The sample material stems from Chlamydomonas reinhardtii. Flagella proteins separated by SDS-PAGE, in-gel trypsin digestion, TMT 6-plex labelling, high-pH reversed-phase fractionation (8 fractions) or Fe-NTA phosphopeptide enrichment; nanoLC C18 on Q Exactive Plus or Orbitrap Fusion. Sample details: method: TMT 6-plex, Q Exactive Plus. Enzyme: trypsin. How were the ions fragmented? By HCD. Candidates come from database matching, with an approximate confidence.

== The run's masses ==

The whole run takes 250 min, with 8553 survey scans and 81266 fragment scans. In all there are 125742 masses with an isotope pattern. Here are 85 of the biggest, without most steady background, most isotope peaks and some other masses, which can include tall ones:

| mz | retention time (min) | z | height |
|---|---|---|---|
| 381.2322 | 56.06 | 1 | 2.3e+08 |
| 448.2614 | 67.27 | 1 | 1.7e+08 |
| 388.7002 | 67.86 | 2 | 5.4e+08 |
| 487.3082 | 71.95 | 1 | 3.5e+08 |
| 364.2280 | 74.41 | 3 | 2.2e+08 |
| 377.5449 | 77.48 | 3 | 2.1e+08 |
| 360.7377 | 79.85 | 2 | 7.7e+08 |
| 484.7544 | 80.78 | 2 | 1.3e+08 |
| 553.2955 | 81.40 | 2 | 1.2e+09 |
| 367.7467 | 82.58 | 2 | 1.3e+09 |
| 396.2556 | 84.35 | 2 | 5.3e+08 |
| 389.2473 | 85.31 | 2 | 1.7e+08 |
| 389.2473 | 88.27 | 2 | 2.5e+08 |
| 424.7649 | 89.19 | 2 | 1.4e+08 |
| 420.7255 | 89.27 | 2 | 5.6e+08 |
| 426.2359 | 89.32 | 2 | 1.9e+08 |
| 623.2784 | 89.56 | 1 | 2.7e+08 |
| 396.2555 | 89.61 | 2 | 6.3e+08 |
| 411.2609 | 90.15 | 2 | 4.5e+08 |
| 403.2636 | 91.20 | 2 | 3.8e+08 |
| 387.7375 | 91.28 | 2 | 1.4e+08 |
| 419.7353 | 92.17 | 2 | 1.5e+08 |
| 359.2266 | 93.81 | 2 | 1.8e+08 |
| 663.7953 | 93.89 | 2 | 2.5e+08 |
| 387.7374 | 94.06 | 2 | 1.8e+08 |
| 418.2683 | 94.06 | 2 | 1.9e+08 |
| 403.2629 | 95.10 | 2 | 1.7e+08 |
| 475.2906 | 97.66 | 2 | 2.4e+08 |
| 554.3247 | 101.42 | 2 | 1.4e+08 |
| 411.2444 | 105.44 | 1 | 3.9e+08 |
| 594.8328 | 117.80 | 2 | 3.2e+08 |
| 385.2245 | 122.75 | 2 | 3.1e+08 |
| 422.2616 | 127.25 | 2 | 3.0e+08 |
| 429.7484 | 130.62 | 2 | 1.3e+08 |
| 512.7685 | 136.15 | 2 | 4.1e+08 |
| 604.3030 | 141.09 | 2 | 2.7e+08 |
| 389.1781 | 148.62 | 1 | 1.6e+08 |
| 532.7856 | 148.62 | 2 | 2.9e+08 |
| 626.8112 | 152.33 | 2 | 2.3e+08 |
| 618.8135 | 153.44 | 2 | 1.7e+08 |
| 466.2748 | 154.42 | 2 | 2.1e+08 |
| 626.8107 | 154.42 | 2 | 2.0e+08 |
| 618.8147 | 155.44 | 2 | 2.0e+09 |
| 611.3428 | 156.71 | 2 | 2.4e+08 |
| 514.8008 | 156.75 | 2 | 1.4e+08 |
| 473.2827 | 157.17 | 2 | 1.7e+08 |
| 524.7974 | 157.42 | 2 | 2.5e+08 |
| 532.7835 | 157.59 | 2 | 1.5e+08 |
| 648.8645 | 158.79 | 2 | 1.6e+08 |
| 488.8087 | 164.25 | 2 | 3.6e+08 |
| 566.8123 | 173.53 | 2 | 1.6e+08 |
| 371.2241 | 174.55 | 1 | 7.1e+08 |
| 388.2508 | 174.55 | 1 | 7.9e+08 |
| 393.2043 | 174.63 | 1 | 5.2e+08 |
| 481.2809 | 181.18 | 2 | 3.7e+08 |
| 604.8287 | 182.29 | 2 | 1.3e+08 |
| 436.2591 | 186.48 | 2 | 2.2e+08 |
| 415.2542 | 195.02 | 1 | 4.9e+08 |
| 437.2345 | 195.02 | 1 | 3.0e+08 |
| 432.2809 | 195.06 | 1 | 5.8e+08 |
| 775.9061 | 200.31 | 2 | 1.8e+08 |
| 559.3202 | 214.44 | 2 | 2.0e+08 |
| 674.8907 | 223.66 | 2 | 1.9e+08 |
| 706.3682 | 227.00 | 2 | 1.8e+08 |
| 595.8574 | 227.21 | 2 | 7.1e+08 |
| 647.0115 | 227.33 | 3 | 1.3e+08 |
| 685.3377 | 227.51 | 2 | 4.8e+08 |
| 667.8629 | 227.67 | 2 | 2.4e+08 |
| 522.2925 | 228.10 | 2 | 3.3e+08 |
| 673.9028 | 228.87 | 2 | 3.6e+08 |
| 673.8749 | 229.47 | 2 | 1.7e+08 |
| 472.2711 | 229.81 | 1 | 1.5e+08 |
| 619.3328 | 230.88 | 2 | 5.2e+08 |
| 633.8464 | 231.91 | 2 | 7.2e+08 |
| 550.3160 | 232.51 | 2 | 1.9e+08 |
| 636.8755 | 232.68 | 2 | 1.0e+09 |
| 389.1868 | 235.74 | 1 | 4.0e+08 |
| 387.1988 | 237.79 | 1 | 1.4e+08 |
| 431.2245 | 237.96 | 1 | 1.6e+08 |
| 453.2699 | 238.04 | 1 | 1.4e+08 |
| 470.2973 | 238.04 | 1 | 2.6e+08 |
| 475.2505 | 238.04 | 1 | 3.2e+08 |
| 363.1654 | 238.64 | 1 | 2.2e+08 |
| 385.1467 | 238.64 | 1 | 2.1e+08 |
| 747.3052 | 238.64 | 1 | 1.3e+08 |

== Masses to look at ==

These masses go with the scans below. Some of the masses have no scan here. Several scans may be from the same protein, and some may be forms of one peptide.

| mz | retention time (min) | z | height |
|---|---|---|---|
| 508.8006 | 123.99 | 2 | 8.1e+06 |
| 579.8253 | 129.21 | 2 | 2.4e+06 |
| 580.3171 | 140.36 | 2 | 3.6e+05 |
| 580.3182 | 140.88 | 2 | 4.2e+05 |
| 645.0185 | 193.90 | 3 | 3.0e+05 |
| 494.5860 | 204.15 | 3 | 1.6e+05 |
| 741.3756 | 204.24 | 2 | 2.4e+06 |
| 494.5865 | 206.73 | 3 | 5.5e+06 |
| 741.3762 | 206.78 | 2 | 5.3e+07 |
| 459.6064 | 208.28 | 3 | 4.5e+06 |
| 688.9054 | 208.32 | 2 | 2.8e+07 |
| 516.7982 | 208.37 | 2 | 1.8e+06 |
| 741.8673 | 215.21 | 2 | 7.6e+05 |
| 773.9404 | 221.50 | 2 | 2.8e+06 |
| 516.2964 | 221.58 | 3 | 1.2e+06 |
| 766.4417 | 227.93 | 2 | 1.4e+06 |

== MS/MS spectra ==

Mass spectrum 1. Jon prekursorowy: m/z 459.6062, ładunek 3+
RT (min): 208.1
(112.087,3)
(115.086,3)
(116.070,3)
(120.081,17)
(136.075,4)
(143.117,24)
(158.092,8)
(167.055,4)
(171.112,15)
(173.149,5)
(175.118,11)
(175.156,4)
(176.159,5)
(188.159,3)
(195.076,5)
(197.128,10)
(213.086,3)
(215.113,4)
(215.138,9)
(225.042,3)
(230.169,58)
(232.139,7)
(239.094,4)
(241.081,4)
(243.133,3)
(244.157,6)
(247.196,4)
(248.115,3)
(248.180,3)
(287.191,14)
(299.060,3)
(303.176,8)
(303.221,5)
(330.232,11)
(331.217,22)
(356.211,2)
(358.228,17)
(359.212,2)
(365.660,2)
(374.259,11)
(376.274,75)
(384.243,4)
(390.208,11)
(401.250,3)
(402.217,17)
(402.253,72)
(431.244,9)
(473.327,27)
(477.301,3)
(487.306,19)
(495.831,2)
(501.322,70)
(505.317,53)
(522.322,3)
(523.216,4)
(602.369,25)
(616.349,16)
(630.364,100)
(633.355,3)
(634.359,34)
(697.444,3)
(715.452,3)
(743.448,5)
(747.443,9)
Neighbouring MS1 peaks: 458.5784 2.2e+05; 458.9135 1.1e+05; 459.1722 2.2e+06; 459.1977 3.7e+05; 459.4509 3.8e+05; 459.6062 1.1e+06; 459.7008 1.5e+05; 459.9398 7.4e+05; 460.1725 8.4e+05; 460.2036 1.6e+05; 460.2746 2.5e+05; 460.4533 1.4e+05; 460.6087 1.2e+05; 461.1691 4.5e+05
Potential peptides:
* [TMT6plex]-TAVEIEEK[TMT6plex] (99%)
Labelled peaks: y(1) at 376.274, y(2) at 505.317, y(3) at 634.359, y(4) at 747.443, b(1) at 331.217, b(2) at 402.253, b(3) at 501.322, b(4) at 630.364, b(5) at 743.448, y(2)-H2O at 487.306, y(2)-H2O^2 at 244.157, y(3)-H2O at 616.349, b(2)-H2O at 384.243, a(1) at 303.221, a(2) at 374.259, a(3) at 473.327, a(4) at 602.369, a(5) at 715.452, int(AV-CO) at 143.117, int(AV) at 171.112, int(EI-CO) at 215.138, int(EI) at 243.133, tag ion at 230.169

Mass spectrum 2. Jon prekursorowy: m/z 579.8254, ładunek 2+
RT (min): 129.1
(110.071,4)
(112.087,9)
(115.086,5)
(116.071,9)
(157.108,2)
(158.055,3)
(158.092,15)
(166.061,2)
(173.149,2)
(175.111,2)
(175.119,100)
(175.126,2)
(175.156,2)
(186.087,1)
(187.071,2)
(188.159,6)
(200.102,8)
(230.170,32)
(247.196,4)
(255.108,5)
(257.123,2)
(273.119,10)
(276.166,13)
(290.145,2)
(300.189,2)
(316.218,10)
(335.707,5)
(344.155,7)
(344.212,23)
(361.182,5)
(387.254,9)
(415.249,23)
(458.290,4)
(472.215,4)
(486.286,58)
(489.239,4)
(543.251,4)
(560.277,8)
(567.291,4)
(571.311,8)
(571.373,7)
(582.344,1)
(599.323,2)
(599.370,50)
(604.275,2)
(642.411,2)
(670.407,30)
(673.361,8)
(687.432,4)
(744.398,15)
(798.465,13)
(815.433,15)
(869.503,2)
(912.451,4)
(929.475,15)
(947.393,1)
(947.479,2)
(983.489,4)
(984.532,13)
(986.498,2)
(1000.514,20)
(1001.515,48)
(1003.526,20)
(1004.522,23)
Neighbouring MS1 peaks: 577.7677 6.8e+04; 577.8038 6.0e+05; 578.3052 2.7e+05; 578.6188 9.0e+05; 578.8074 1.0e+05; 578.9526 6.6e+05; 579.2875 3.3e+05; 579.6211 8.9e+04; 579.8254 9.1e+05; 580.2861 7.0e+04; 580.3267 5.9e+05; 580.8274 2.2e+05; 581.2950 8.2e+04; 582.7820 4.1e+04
Potential peptides:
* [TMT6plex]-NAAIAQADR (99%)
Labelled peaks: y(1) at 175.119, y(2) at 290.145, y(3) at 361.182, y(4) at 489.239, y(5) at 560.277, y(6) at 673.361, y(7) at 744.398, y(8) at 815.433, b(1) at 344.212, b(2) at 415.249, b(3) at 486.286, b(4) at 599.370, b(5) at 670.407, b(6) at 798.465, b(7) at 869.503, b(8) at 984.532, y(1)-H2O at 157.108, y(1)-NH3 at 158.092, y(2)-NH3 at 273.119, y(3)-NH3 at 344.155, y(4)-NH3 at 472.215, y(5)-NH3 at 543.251, b(4)-NH3 at 582.344, a(1) at 316.218, a(2) at 387.254, a(3) at 458.290, a(4) at 571.373, a(5) at 642.411, prec-NH3^2 at 571.311, int(AD) at 187.071, int(AQ) at 200.102, immonium R-NH3 at 112.087, tag ion at 230.170

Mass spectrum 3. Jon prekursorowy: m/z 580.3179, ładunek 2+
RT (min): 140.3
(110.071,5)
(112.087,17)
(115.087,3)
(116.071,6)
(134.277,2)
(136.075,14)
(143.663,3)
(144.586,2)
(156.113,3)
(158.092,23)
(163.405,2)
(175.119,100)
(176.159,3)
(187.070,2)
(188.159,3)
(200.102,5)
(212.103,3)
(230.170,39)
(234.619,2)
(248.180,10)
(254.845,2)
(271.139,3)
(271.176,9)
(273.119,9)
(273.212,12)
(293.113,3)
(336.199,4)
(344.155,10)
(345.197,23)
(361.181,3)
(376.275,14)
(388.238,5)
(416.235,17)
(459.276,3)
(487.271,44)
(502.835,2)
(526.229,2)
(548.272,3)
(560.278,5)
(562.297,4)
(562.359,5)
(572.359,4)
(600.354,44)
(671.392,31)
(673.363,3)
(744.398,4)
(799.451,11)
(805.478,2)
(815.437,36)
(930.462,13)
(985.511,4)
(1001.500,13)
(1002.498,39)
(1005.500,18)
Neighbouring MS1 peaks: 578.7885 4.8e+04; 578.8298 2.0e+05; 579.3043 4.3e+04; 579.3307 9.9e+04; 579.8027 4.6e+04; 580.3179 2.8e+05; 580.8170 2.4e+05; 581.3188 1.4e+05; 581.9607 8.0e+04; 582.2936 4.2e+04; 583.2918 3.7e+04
Relative to scan 2, the neutral mass is about 0.99 Da heavier. Shared peaks include that scan's y(1), y(3), y(5), y(6), y(7) and y(8). Moved by the same mass: that scan's b(1) to 345.197, b(2) to 416.235, b(3) to 487.271, b(4) to 600.354, b(5) to 671.392.
Potential peptides:
* [TMT6plex]-N[Deamidated]AAIAQADR (99%)
Labelled peaks: y(1) at 175.119, y(3) at 361.181, y(5) at 560.278, y(6) at 673.363, y(7) at 744.398, y(8) at 815.437, b(1) at 345.197, b(2) at 416.235, b(3) at 487.271, b(4) at 600.354, b(5) at 671.392, b(6) at 799.451, b(8) at 985.511, y(1)-NH3 at 158.092, y(2)-NH3 at 273.119, y(3)-NH3 at 344.155, a(2) at 388.238, a(3) at 459.276, a(4) at 572.359, int(AD) at 187.070, int(AQ) at 200.102, int(AQA) at 271.139, immonium R-NH3 at 112.087, tag ion at 230.170

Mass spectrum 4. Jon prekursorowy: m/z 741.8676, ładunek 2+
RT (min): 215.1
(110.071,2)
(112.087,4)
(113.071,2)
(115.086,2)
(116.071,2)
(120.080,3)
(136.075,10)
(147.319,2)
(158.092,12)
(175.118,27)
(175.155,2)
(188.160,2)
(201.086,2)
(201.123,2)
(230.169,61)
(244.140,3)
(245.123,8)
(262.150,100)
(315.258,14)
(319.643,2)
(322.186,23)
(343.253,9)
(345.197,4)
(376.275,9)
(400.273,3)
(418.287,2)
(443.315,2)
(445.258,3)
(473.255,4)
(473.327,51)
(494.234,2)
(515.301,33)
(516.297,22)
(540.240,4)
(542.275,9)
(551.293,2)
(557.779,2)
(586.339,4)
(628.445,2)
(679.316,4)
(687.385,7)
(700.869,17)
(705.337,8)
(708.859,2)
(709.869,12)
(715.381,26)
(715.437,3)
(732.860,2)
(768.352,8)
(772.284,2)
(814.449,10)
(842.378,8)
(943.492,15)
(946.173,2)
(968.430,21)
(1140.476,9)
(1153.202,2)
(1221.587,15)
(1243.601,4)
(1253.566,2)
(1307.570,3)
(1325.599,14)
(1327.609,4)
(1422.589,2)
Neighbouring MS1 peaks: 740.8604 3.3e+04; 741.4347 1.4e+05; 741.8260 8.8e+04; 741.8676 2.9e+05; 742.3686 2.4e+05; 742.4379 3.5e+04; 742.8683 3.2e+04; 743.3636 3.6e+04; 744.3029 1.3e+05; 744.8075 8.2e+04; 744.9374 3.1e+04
Potential peptides:
* [TMT6plex]-IGDAEVQ[Deamidated]YDSR (99%)
Labelled peaks: y(1) at 175.118, y(2) at 262.150, y(4) at 540.240, y(6) at 768.352, y(8) at 968.430, y(10) at 1140.476, b(1) at 343.253, b(2) at 400.273, b(3) at 515.301, b(4) at 586.339, b(5) at 715.381, b(6) at 814.449, b(7) at 943.492, b(9) at 1221.587, y(1)-NH3 at 158.092, y(2)-H2O at 244.140, y(2)-NH3 at 245.123, a(1) at 315.258, a(5) at 687.385, prec-H2O^2 at 732.860, int(AE) at 201.086, immonium R-NH3 at 112.087, immonium Y at 136.075, tag ion at 230.169

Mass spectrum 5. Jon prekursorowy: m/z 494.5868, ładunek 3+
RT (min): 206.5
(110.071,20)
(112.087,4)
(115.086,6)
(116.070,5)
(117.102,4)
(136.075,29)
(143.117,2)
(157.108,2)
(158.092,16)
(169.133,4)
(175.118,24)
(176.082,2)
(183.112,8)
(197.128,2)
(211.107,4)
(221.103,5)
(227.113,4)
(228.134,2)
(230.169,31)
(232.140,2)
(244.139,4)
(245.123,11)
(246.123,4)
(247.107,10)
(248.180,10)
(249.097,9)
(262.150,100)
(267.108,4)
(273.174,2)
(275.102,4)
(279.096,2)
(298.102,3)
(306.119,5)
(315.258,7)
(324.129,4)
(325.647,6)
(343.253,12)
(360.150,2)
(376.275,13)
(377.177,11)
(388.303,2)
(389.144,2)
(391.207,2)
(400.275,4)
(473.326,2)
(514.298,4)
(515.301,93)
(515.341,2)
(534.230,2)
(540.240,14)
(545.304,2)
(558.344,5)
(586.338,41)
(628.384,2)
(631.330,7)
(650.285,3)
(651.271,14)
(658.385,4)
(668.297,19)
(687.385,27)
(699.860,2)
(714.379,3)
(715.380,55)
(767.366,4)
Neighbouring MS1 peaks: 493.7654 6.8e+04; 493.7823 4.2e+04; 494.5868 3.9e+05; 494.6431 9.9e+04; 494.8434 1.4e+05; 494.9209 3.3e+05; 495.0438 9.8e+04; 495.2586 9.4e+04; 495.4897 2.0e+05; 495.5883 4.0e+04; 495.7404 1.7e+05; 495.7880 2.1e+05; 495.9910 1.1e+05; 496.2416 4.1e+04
Against scan 4, the neutral mass is about 0.98 Da lighter. Shared peaks include scan 4's b(1), b(2), b(3), b(4), b(5), y(1), y(2) and y(4). Moved by the same mass: that scan's y(6) to 767.366.
Potential peptides:
* [TMT6plex]-IGDAEVQYDSR (99%)
Labelled peaks: y(1) at 175.118, y(2) at 262.150, y(3) at 377.177, y(4) at 540.240, y(5) at 668.297, y(6) at 767.366, b(1) at 343.253, b(2) at 400.275, b(3) at 515.301, b(4) at 586.338, b(5) at 715.380, y(1)-H2O at 157.108, y(1)-NH3 at 158.092, y(2)-H2O at 244.139, y(2)-NH3 at 245.123, y(3)-NH3 at 360.150, y(5)-H2O at 650.285, y(5)-NH3 at 651.271, y(5)-H2O^2 at 325.647, a(1) at 315.258, a(4) at 558.344, a(5) at 687.385, int(VQ) at 228.134, int(YD) at 279.096, immonium R-NH3 at 112.087, immonium Y at 136.075, tag ion at 230.169

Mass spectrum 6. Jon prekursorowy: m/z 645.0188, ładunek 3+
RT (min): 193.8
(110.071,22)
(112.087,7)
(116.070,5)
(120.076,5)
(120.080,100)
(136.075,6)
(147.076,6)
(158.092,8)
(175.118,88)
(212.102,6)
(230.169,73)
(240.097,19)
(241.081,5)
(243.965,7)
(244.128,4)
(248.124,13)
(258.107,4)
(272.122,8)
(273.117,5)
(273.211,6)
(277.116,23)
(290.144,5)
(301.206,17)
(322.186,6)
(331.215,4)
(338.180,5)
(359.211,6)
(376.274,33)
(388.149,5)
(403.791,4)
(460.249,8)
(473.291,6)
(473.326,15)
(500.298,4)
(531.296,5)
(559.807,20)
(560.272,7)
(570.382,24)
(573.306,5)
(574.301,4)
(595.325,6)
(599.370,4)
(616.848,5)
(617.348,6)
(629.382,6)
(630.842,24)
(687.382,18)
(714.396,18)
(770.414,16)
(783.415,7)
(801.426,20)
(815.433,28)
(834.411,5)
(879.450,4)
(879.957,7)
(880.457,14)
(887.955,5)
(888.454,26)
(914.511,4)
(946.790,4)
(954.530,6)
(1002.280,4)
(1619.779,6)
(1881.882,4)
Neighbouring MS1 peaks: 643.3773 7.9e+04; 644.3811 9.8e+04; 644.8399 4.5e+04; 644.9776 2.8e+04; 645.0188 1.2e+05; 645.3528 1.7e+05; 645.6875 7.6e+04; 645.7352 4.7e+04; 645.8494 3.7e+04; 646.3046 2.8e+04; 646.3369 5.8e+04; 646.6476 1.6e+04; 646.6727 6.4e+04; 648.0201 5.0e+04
Against scan 3, this peptide measures about 773.41 Da heavier. Shared peaks include scan 3's y(1), y(5) and y(8).
Potential peptides:
* [TMT6plex]-ATEDK[TMT6plex]N[Deamidated]AAIAQADR (98%)
Labelled peaks: y(1) at 175.118, y(2) at 290.144, y(5) at 560.272, y(8) at 815.433, b(1) at 301.206, b(3) at 531.296, b(6)^2 at 559.807, b(7)^2 at 595.325, b(8)^2 at 630.842, b(9)^2 at 687.382, b(13)^2 at 879.957, y(1)-NH3 at 158.092, y(2)-NH3 at 273.117, b(10)-NH3^2 at 714.396, a(1) at 273.211, int(N[Deamidated]AA) at 258.107, immonium R-NH3 at 112.087, tag ion at 230.169, b(13)^2 isotope at 880.457

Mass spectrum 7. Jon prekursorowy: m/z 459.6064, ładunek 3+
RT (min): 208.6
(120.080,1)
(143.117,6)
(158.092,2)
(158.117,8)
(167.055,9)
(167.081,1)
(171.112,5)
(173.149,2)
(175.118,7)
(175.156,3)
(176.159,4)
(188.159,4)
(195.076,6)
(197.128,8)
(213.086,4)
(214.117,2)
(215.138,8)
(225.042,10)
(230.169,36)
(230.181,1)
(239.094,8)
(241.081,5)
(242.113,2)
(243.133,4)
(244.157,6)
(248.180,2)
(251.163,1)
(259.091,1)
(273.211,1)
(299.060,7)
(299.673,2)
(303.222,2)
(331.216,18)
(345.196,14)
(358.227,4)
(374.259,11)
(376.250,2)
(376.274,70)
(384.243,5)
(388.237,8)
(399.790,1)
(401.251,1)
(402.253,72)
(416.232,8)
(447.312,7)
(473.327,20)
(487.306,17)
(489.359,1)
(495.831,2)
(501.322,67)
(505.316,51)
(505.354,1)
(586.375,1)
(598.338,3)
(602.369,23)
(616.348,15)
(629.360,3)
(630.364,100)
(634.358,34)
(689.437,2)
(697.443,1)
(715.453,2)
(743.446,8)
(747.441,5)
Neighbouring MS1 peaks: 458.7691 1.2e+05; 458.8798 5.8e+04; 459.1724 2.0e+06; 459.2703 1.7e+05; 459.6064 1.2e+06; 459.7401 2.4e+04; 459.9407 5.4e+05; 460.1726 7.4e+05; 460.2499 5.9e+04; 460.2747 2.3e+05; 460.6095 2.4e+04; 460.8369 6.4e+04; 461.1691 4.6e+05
The same precursor as scan 1. Shared peaks include that scan's b(2), b(3), b(4), b(5), y(1), y(2), y(3) and y(4).
Potential peptides:
* [TMT6plex]-TAVEIEEK[TMT6plex] (99%)
Labelled peaks: y(1) at 376.274, y(2) at 505.316, y(3) at 634.358, y(4) at 747.441, b(1) at 331.216, b(2) at 402.253, b(3) at 501.322, b(4) at 630.364, b(5) at 743.446, y(2)-H2O at 487.306, y(2)-H2O^2 at 244.157, y(3)-H2O at 616.348, b(2)-H2O at 384.243, a(1) at 303.222, a(2) at 374.259, a(3) at 473.327, a(4) at 602.369, a(5) at 715.453, int(AV-CO) at 143.117, int(AV) at 171.112, int(EI-CO) at 215.138, int(EE-H2O) at 241.081, int(EI) at 243.133, int(EE) at 259.091, tag ion at 230.169

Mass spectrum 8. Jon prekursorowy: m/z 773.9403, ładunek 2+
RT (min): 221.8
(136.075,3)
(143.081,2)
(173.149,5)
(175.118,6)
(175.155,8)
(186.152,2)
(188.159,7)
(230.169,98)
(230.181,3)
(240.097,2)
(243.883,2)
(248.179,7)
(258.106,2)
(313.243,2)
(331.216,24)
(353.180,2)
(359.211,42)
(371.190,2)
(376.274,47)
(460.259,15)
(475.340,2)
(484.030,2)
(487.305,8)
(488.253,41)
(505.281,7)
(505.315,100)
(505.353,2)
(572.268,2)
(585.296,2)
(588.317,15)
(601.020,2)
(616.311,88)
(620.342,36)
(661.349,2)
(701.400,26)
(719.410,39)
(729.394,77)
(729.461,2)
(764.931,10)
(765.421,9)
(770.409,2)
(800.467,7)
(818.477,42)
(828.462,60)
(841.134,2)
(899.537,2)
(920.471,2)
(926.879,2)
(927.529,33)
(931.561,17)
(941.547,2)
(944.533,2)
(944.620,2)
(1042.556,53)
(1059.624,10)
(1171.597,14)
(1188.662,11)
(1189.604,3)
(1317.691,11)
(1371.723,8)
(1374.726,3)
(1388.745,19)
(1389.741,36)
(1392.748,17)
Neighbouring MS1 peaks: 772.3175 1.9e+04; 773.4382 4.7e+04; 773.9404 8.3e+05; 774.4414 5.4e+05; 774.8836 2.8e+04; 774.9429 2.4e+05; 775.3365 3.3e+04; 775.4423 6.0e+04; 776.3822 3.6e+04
Potential peptides:
* [TMT6plex]-EEQIVVDEK[TMT6plex] (99%)
Labelled peaks: y(1) at 376.274, y(2) at 505.315, y(3) at 620.342, y(4) at 719.410, y(5) at 818.477, y(6) at 931.561, y(7) at 1059.624, y(8) at 1188.662, b(1) at 359.211, b(2) at 488.253, b(3) at 616.311, b(4) at 729.394, b(5) at 828.462, b(6) at 927.529, b(7) at 1042.556, b(8) at 1171.597, y(2)-H2O at 487.305, y(4)-H2O at 701.400, y(5)-H2O at 800.467, a(1) at 331.216, a(2) at 460.259, a(3) at 588.317, a(6) at 899.537, prec-H2O^2 at 764.931, prec-NH3^2 at 765.421, int(EQ-H2O) at 240.097, int(EQ) at 258.106, int(EQI-H2O) at 353.180, int(EQI) at 371.190, tag ion at 230.169

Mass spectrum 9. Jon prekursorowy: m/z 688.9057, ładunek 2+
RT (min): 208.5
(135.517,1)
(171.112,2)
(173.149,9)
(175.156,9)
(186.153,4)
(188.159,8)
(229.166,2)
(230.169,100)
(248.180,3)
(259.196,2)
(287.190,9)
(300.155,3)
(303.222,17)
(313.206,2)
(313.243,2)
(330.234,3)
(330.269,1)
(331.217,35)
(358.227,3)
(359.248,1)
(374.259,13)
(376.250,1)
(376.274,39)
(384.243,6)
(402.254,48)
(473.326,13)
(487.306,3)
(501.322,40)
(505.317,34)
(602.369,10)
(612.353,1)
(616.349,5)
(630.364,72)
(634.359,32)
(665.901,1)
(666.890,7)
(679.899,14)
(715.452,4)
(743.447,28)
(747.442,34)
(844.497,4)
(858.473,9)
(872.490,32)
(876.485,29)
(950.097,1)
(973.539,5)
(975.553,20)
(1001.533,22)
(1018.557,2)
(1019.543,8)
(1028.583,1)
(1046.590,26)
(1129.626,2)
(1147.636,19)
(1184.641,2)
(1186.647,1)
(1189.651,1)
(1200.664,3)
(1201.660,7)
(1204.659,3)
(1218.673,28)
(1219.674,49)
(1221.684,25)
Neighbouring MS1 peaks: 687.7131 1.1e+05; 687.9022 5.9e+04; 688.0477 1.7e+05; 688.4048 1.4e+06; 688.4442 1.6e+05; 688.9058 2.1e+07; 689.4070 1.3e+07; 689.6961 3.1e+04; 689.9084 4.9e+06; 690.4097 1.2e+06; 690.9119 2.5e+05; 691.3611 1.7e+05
The same neutral mass as scan 1, at another charge and at about the same time. Recurring here: that scan's b(2), b(3), b(4), b(5), y(1), y(2), y(3) and y(4).
Potential peptides:
* [TMT6plex]-TAVEIEEK[TMT6plex] (99%)
Labelled peaks: y(1) at 376.274, y(2) at 505.317, y(3) at 634.359, y(4) at 747.442, y(5) at 876.485, y(6) at 975.553, y(7) at 1046.590, b(1) at 331.217, b(2) at 402.254, b(3) at 501.322, b(4) at 630.364, b(5) at 743.447, b(6) at 872.490, b(7) at 1001.533, y(1)-NH3 at 359.248, y(2)-H2O at 487.306, y(3)-H2O at 616.349, y(5)-H2O at 858.473, y(7)-H2O at 1028.583, b(2)-H2O at 384.243, b(4)-H2O at 612.353, a(1) at 303.222, a(2) at 374.259, a(3) at 473.326, a(4) at 602.369, a(5) at 715.452, a(6) at 844.497, a(7) at 973.539, prec-H2O^2 at 679.899, int(AV) at 171.112, int(AVE) at 300.155, tag ion at 230.169

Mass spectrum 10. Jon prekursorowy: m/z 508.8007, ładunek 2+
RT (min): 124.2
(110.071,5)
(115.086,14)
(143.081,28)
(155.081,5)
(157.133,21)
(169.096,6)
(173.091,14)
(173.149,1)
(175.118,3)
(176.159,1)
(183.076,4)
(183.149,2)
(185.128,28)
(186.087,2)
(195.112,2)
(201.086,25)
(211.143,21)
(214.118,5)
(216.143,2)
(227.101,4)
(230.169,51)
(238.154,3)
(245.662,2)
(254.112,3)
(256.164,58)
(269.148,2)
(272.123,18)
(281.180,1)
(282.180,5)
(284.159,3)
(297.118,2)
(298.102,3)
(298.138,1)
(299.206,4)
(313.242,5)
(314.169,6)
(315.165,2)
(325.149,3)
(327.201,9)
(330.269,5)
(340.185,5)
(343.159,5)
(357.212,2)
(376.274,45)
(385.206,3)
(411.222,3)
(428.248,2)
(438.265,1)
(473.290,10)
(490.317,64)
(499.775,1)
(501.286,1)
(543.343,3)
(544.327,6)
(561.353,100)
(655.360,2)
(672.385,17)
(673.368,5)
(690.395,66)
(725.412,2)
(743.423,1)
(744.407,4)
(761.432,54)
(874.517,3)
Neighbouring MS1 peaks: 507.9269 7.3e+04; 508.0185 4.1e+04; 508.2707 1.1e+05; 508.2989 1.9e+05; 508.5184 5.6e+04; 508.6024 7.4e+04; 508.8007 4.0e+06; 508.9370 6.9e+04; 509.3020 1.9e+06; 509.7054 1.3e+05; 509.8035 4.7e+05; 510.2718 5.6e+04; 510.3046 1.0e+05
Potential peptides:
* AALAEANK[TMT6plex] (99%)
Labelled peaks: y(1) at 376.274, y(2) at 490.317, y(3) at 561.353, y(4) at 690.395, y(5) at 761.432, y(6) at 874.517, b(2) at 143.081, b(3) at 256.164, b(4) at 327.201, y(3)-H2O at 543.343, y(3)-NH3 at 544.327, y(4)-H2O at 672.385, y(4)-NH3 at 673.368, y(5)-H2O at 743.423, y(5)-NH3 at 744.407, b(3)-H2O at 238.154, a(2) at 115.086, a(4) at 299.206, int(AL-CO) at 157.133, int(AE-CO) at 173.091, int(AE-H2O) at 183.076, int(AL) at 185.128, int(AN) at 186.087, int(AE) at 201.086, int(AEA-H2O) at 254.112, int(AEA) at 272.123, int(LAE) at 314.169, int(ALAE) at 385.206, tag ion at 230.169

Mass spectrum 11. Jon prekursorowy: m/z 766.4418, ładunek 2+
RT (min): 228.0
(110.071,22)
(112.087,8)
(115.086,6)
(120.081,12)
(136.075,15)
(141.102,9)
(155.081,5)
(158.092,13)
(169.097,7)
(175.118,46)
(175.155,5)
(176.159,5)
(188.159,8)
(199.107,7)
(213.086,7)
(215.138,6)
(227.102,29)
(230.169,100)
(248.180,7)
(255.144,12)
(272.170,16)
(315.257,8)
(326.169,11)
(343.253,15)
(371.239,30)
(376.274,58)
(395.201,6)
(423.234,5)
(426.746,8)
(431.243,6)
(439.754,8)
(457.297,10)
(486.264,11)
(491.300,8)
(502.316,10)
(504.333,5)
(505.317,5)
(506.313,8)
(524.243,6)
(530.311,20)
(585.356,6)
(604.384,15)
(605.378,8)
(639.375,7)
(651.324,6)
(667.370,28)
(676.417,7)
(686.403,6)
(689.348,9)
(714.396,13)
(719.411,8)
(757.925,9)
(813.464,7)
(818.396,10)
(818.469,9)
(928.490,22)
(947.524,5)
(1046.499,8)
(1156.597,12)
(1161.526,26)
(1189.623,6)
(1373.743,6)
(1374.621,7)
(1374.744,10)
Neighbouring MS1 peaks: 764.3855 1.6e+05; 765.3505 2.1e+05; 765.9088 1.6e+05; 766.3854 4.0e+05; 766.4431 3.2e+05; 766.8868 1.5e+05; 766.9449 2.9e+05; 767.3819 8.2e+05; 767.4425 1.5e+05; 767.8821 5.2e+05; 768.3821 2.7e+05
Potential peptides:
* [TMT6plex]-LNQEVDLDK[TMT6plex] (99%)
Labelled peaks: y(1) at 376.274, y(2) at 491.300, y(3) at 604.384, y(4) at 719.411, y(6) at 947.524, y(8) at 1189.623, b(1) at 343.253, b(2) at 457.297, b(3) at 585.356, b(4) at 714.396, b(5) at 813.464, b(6) at 928.490, b(8) at 1156.597, a(1) at 315.257, a(4) at 686.403, prec-NH3^2 at 757.925, tag ion at 230.169

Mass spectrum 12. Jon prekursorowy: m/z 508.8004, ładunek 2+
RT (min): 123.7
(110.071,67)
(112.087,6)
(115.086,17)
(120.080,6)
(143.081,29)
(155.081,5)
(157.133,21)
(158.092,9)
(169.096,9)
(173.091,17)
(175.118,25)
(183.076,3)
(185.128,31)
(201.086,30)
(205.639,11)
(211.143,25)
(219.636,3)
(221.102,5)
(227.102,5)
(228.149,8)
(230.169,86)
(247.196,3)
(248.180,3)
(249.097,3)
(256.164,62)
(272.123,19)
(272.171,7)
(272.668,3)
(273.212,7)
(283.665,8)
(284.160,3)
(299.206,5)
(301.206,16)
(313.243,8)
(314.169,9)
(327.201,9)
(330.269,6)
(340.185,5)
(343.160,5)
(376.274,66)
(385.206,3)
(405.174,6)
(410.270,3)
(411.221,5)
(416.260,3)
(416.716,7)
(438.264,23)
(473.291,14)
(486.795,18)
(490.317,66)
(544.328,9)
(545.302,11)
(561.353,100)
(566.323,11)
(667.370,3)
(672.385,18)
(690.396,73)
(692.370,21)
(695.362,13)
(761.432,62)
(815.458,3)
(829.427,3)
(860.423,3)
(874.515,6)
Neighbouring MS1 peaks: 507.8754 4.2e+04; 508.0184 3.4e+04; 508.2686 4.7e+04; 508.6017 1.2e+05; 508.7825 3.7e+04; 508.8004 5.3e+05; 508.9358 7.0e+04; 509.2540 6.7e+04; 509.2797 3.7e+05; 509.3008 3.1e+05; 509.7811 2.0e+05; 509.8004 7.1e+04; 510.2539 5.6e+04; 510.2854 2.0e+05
Same precursor as scan 10. Shared peaks include that scan's b(3), b(4), y(1), y(2), y(3), y(4), y(5) and y(6).
Potential peptides:
* AALAEANK[TMT6plex] (99%)
Labelled peaks: y(1) at 376.274, y(2) at 490.317, y(3) at 561.353, y(4) at 690.396, y(5) at 761.432, y(6) at 874.515, b(2) at 143.081, b(3) at 256.164, b(4) at 327.201, y(3)-NH3 at 544.328, y(4)-H2O at 672.385, a(2) at 115.086, a(4) at 299.206, int(AL-CO) at 157.133, int(AE-CO) at 173.091, int(AE-H2O) at 183.076, int(AL) at 185.128, int(AE) at 201.086, int(AEA) at 272.123, int(LAE) at 314.169, int(ALAE) at 385.206, tag ion at 230.169

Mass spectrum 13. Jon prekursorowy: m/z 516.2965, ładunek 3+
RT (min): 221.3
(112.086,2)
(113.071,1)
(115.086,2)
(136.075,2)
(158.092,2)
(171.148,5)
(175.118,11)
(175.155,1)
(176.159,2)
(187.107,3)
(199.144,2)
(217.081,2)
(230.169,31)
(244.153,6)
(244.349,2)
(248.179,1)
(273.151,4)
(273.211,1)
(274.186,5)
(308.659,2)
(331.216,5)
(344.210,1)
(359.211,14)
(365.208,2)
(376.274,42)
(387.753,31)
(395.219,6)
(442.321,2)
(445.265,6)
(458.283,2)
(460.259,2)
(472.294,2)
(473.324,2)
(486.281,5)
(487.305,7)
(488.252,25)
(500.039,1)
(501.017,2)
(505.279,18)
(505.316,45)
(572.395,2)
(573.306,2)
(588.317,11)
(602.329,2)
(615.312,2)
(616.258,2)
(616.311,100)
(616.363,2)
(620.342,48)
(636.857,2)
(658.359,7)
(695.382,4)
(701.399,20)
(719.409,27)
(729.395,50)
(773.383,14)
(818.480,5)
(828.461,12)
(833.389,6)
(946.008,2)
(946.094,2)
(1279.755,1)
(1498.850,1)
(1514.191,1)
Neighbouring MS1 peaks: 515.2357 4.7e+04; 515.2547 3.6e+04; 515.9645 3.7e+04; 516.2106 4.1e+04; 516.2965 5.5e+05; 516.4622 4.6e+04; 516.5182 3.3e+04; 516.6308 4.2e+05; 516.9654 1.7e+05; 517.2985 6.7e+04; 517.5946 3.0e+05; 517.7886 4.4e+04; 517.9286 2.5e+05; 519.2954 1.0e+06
The same neutral mass as scan 8, at another charge and at about the same time. Recurring here: scan 8's b(3), b(4), b(5), y(1), y(2), y(3), y(4) and y(5).
Potential peptides:
* [TMT6plex]-EEQIVVDEK[TMT6plex] (99%)
Labelled peaks: y(1) at 376.274, y(2) at 505.316, y(3) at 620.342, y(4) at 719.409, y(5) at 818.480, b(1) at 359.211, b(2) at 488.252, b(3) at 616.311, b(4) at 729.395, b(5) at 828.461, y(2)-H2O at 487.305, y(2)-H2O^2 at 244.153, y(3)-H2O at 602.329, y(4)-H2O at 701.399, a(1) at 331.216, a(2) at 460.259, a(3) at 588.317, int(VV-CO) at 171.148, int(VV) at 199.144, tag ion at 230.169

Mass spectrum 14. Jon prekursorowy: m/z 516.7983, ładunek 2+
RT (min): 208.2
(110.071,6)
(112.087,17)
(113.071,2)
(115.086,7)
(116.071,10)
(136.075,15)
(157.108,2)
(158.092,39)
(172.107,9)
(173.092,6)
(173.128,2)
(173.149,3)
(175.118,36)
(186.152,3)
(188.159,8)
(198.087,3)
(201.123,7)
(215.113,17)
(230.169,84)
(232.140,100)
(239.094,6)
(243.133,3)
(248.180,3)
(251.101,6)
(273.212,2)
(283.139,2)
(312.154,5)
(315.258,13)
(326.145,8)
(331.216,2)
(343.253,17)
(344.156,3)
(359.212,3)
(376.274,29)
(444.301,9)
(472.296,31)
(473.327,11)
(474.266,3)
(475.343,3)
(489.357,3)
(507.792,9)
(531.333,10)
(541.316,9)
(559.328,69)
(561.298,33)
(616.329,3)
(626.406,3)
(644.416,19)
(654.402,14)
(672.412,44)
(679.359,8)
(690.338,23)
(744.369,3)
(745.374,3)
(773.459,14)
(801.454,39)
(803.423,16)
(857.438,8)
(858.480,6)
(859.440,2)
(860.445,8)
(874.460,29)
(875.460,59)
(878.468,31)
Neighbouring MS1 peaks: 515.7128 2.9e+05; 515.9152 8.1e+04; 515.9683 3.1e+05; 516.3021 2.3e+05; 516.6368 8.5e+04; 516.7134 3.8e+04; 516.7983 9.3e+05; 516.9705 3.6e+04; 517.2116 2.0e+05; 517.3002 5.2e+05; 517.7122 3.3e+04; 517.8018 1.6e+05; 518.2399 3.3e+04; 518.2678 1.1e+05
Potential peptides:
* [TMT6plex]-LESLEGR (99%)
Labelled peaks: y(1) at 175.118, y(2) at 232.140, y(4) at 474.266, y(5) at 561.298, y(6) at 690.338, b(1) at 343.253, b(2) at 472.296, b(3) at 559.328, b(4) at 672.412, b(5) at 801.454, b(6) at 858.480, y(1)-H2O at 157.108, y(1)-NH3 at 158.092, y(2)-NH3 at 215.113, y(3)-NH3 at 344.156, b(3)-H2O at 541.316, b(4)-H2O at 654.402, a(1) at 315.258, a(2) at 444.301, a(3) at 531.333, a(4) at 644.416, a(5) at 773.459, prec-H2O^2 at 507.792, int(SL-CO) at 173.128, int(SL) at 201.123, int(LE) at 243.133, immonium R-NH3 at 112.087, tag ion at 230.169

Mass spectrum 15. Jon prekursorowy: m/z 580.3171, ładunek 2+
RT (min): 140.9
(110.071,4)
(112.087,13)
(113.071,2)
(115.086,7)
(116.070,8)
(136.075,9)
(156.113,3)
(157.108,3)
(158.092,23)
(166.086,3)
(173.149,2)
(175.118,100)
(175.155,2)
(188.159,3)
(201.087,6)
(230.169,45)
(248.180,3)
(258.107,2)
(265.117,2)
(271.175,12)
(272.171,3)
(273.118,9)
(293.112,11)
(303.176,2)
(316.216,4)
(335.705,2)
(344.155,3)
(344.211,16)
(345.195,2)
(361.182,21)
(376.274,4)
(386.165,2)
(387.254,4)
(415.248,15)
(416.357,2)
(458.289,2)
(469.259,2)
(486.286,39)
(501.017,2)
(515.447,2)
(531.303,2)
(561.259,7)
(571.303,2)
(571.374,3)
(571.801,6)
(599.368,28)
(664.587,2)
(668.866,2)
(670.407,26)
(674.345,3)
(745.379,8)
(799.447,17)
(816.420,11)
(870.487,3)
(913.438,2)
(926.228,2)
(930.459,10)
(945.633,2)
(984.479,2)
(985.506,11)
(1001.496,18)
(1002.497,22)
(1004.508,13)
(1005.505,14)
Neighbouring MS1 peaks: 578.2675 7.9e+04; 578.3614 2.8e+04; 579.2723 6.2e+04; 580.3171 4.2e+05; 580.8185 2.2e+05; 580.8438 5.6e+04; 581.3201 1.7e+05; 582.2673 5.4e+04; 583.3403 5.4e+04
The same precursor as scan 3. A modification may sit on another residue here, which would move the fragments between the two sites. Recurring here: scan 3's b(6), b(8), y(1) and y(3).
Potential peptides:
* [TMT6plex]-NAAIAQ[Deamidated]ADR (99%)
Labelled peaks: y(1) at 175.118, y(3) at 361.182, y(5) at 561.259, y(6) at 674.345, y(7) at 745.379, y(8) at 816.420, b(1) at 344.211, b(2) at 415.248, b(3) at 486.286, b(4) at 599.368, b(5) at 670.407, b(6) at 799.447, b(7) at 870.487, b(8) at 985.506, y(1)-H2O at 157.108, y(1)-NH3 at 158.092, y(2)-NH3 at 273.118, y(3)-NH3 at 344.155, b(3)-NH3 at 469.259, a(1) at 316.216, a(2) at 387.254, a(3) at 458.289, a(4) at 571.374, prec-H2O^2 at 571.303, prec-NH3^2 at 571.801, int(AQ[Deamidated]) at 201.087, immonium R-NH3 at 112.087, tag ion at 230.169

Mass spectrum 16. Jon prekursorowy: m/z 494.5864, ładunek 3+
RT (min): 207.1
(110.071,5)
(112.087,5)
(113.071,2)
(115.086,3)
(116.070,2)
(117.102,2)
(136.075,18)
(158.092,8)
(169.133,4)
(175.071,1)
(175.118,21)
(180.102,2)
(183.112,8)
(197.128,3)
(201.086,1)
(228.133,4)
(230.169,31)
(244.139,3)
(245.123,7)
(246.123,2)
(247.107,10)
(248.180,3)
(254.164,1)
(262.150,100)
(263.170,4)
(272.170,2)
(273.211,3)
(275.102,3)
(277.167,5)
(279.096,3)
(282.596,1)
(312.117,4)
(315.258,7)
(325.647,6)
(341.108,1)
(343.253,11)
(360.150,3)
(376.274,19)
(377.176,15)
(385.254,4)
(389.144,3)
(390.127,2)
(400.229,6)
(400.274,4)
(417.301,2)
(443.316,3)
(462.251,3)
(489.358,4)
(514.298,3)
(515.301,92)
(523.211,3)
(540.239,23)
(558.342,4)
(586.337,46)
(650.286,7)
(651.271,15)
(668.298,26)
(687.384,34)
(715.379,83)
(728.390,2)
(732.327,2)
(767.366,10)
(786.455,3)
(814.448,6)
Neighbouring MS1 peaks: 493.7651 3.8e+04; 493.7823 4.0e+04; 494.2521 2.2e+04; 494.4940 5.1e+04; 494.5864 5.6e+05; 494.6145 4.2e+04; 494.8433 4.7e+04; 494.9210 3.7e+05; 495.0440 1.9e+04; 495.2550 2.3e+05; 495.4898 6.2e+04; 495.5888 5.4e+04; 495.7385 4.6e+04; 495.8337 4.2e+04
The same precursor as scan 5. Shared peaks include that scan's b(4), b(5), y(1), y(2), y(3), y(4), y(5) and y(6).
Potential peptides:
* [TMT6plex]-IGDAEVQYDSR (99%)
Labelled peaks: y(1) at 175.118, y(2) at 262.150, y(3) at 377.176, y(4) at 540.239, y(5) at 668.298, y(6) at 767.366, b(1) at 343.253, b(2) at 400.274, b(3) at 515.301, b(4) at 586.337, b(5) at 715.379, b(6) at 814.448, y(1)-NH3 at 158.092, y(2)-H2O at 244.139, y(2)-NH3 at 245.123, y(3)-NH3 at 360.150, y(4)-NH3 at 523.211, y(5)-H2O at 650.286, y(5)-NH3 at 651.271, y(5)-H2O^2 at 325.647, a(1) at 315.258, a(4) at 558.342, a(5) at 687.384, a(6) at 786.455, int(AE) at 201.086, int(VQ) at 228.133, int(YD) at 279.096, immonium R-NH3 at 112.087, immonium Y at 136.075, tag ion at 230.169

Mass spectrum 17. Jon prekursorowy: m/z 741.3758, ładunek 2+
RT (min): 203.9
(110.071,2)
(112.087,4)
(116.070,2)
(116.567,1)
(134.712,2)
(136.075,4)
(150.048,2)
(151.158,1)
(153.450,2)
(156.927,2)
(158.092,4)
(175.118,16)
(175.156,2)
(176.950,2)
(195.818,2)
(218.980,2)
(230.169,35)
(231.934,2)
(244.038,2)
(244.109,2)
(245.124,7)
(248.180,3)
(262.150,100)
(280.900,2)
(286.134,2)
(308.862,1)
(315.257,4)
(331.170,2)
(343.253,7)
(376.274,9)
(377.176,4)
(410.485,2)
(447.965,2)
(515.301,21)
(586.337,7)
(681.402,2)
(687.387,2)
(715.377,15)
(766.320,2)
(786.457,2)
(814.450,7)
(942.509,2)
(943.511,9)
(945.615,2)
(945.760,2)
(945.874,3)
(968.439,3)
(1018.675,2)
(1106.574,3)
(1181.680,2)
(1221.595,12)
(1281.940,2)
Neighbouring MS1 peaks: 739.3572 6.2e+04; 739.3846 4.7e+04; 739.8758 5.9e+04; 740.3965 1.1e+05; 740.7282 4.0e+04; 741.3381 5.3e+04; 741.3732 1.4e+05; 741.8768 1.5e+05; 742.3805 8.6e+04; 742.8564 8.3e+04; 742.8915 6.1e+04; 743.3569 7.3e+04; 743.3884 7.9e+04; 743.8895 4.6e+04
Same neutral mass as scan 16, at another charge, but 3 min earlier. The peaks in common include that scan's b(1), b(3), b(4), b(5), b(6), y(1), y(2) and y(3).
Potential peptides:
* [TMT6plex]-IGDAEVQYDSR (99%)
Labelled peaks: y(1) at 175.118, y(2) at 262.150, y(3) at 377.176, b(1) at 343.253, b(3) at 515.301, b(4) at 586.337, b(5) at 715.377, b(6) at 814.450, b(7) at 942.509, y(1)-NH3 at 158.092, y(2)-NH3 at 245.124, a(1) at 315.257, a(5) at 687.387, a(6) at 786.457, immonium R-NH3 at 112.087, immonium Y at 136.075, tag ion at 230.169

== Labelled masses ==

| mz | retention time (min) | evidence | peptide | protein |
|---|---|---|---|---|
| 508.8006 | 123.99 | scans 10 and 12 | AALAEANK[TMT6plex] | ODA4 |
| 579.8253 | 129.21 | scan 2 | [TMT6plex]-NAAIAQADR | ODA4 |
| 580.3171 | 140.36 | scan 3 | [TMT6plex]-N[Deamidated]AAIAQADR | ODA4 |
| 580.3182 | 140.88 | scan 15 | [TMT6plex]-NAAIAQ[Deamidated]ADR | ODA4 |
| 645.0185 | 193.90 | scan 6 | [TMT6plex]-ATEDK[TMT6plex]N[Deamidated]AAIAQADR | ODA4 |
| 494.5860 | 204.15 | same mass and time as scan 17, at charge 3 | [TMT6plex]-IGDAEVQYDSR | ODA4 |
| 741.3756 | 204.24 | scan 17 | [TMT6plex]-IGDAEVQYDSR | ODA4 |
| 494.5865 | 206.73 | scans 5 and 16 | [TMT6plex]-IGDAEVQYDSR | ODA4 |
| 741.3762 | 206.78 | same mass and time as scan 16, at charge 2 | [TMT6plex]-IGDAEVQYDSR | ODA4 |
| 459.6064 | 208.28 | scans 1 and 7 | [TMT6plex]-TAVEIEEK[TMT6plex] | ODA4 |
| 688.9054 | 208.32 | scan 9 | [TMT6plex]-TAVEIEEK[TMT6plex] | ODA4 |
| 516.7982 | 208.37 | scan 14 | [TMT6plex]-LESLEGR | ODA4 |
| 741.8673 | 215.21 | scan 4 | [TMT6plex]-IGDAEVQ[Deamidated]YDSR | ODA4 |
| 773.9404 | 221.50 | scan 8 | [TMT6plex]-EEQIVVDEK[TMT6plex] | ODA4 |
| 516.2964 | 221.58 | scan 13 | [TMT6plex]-EEQIVVDEK[TMT6plex] | ODA4 |
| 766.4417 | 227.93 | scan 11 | [TMT6plex]-LNQEVDLDK[TMT6plex] | ODA4 |

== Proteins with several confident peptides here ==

- Scans 1, 2, 3, 4, 5, 6, 7, 8, 9, 10, 11, 12, 13, 14, 15, 16 and 17: 8 peptides of Dynein beta chain, flagellar outer arm (ODA4, Q39565). These scans cover residues 3146-3154, 3341-3348, 3381-3394, 3423-3429, 3593-3603, 3705-3712 and 3787-3795 of its 4568 residues.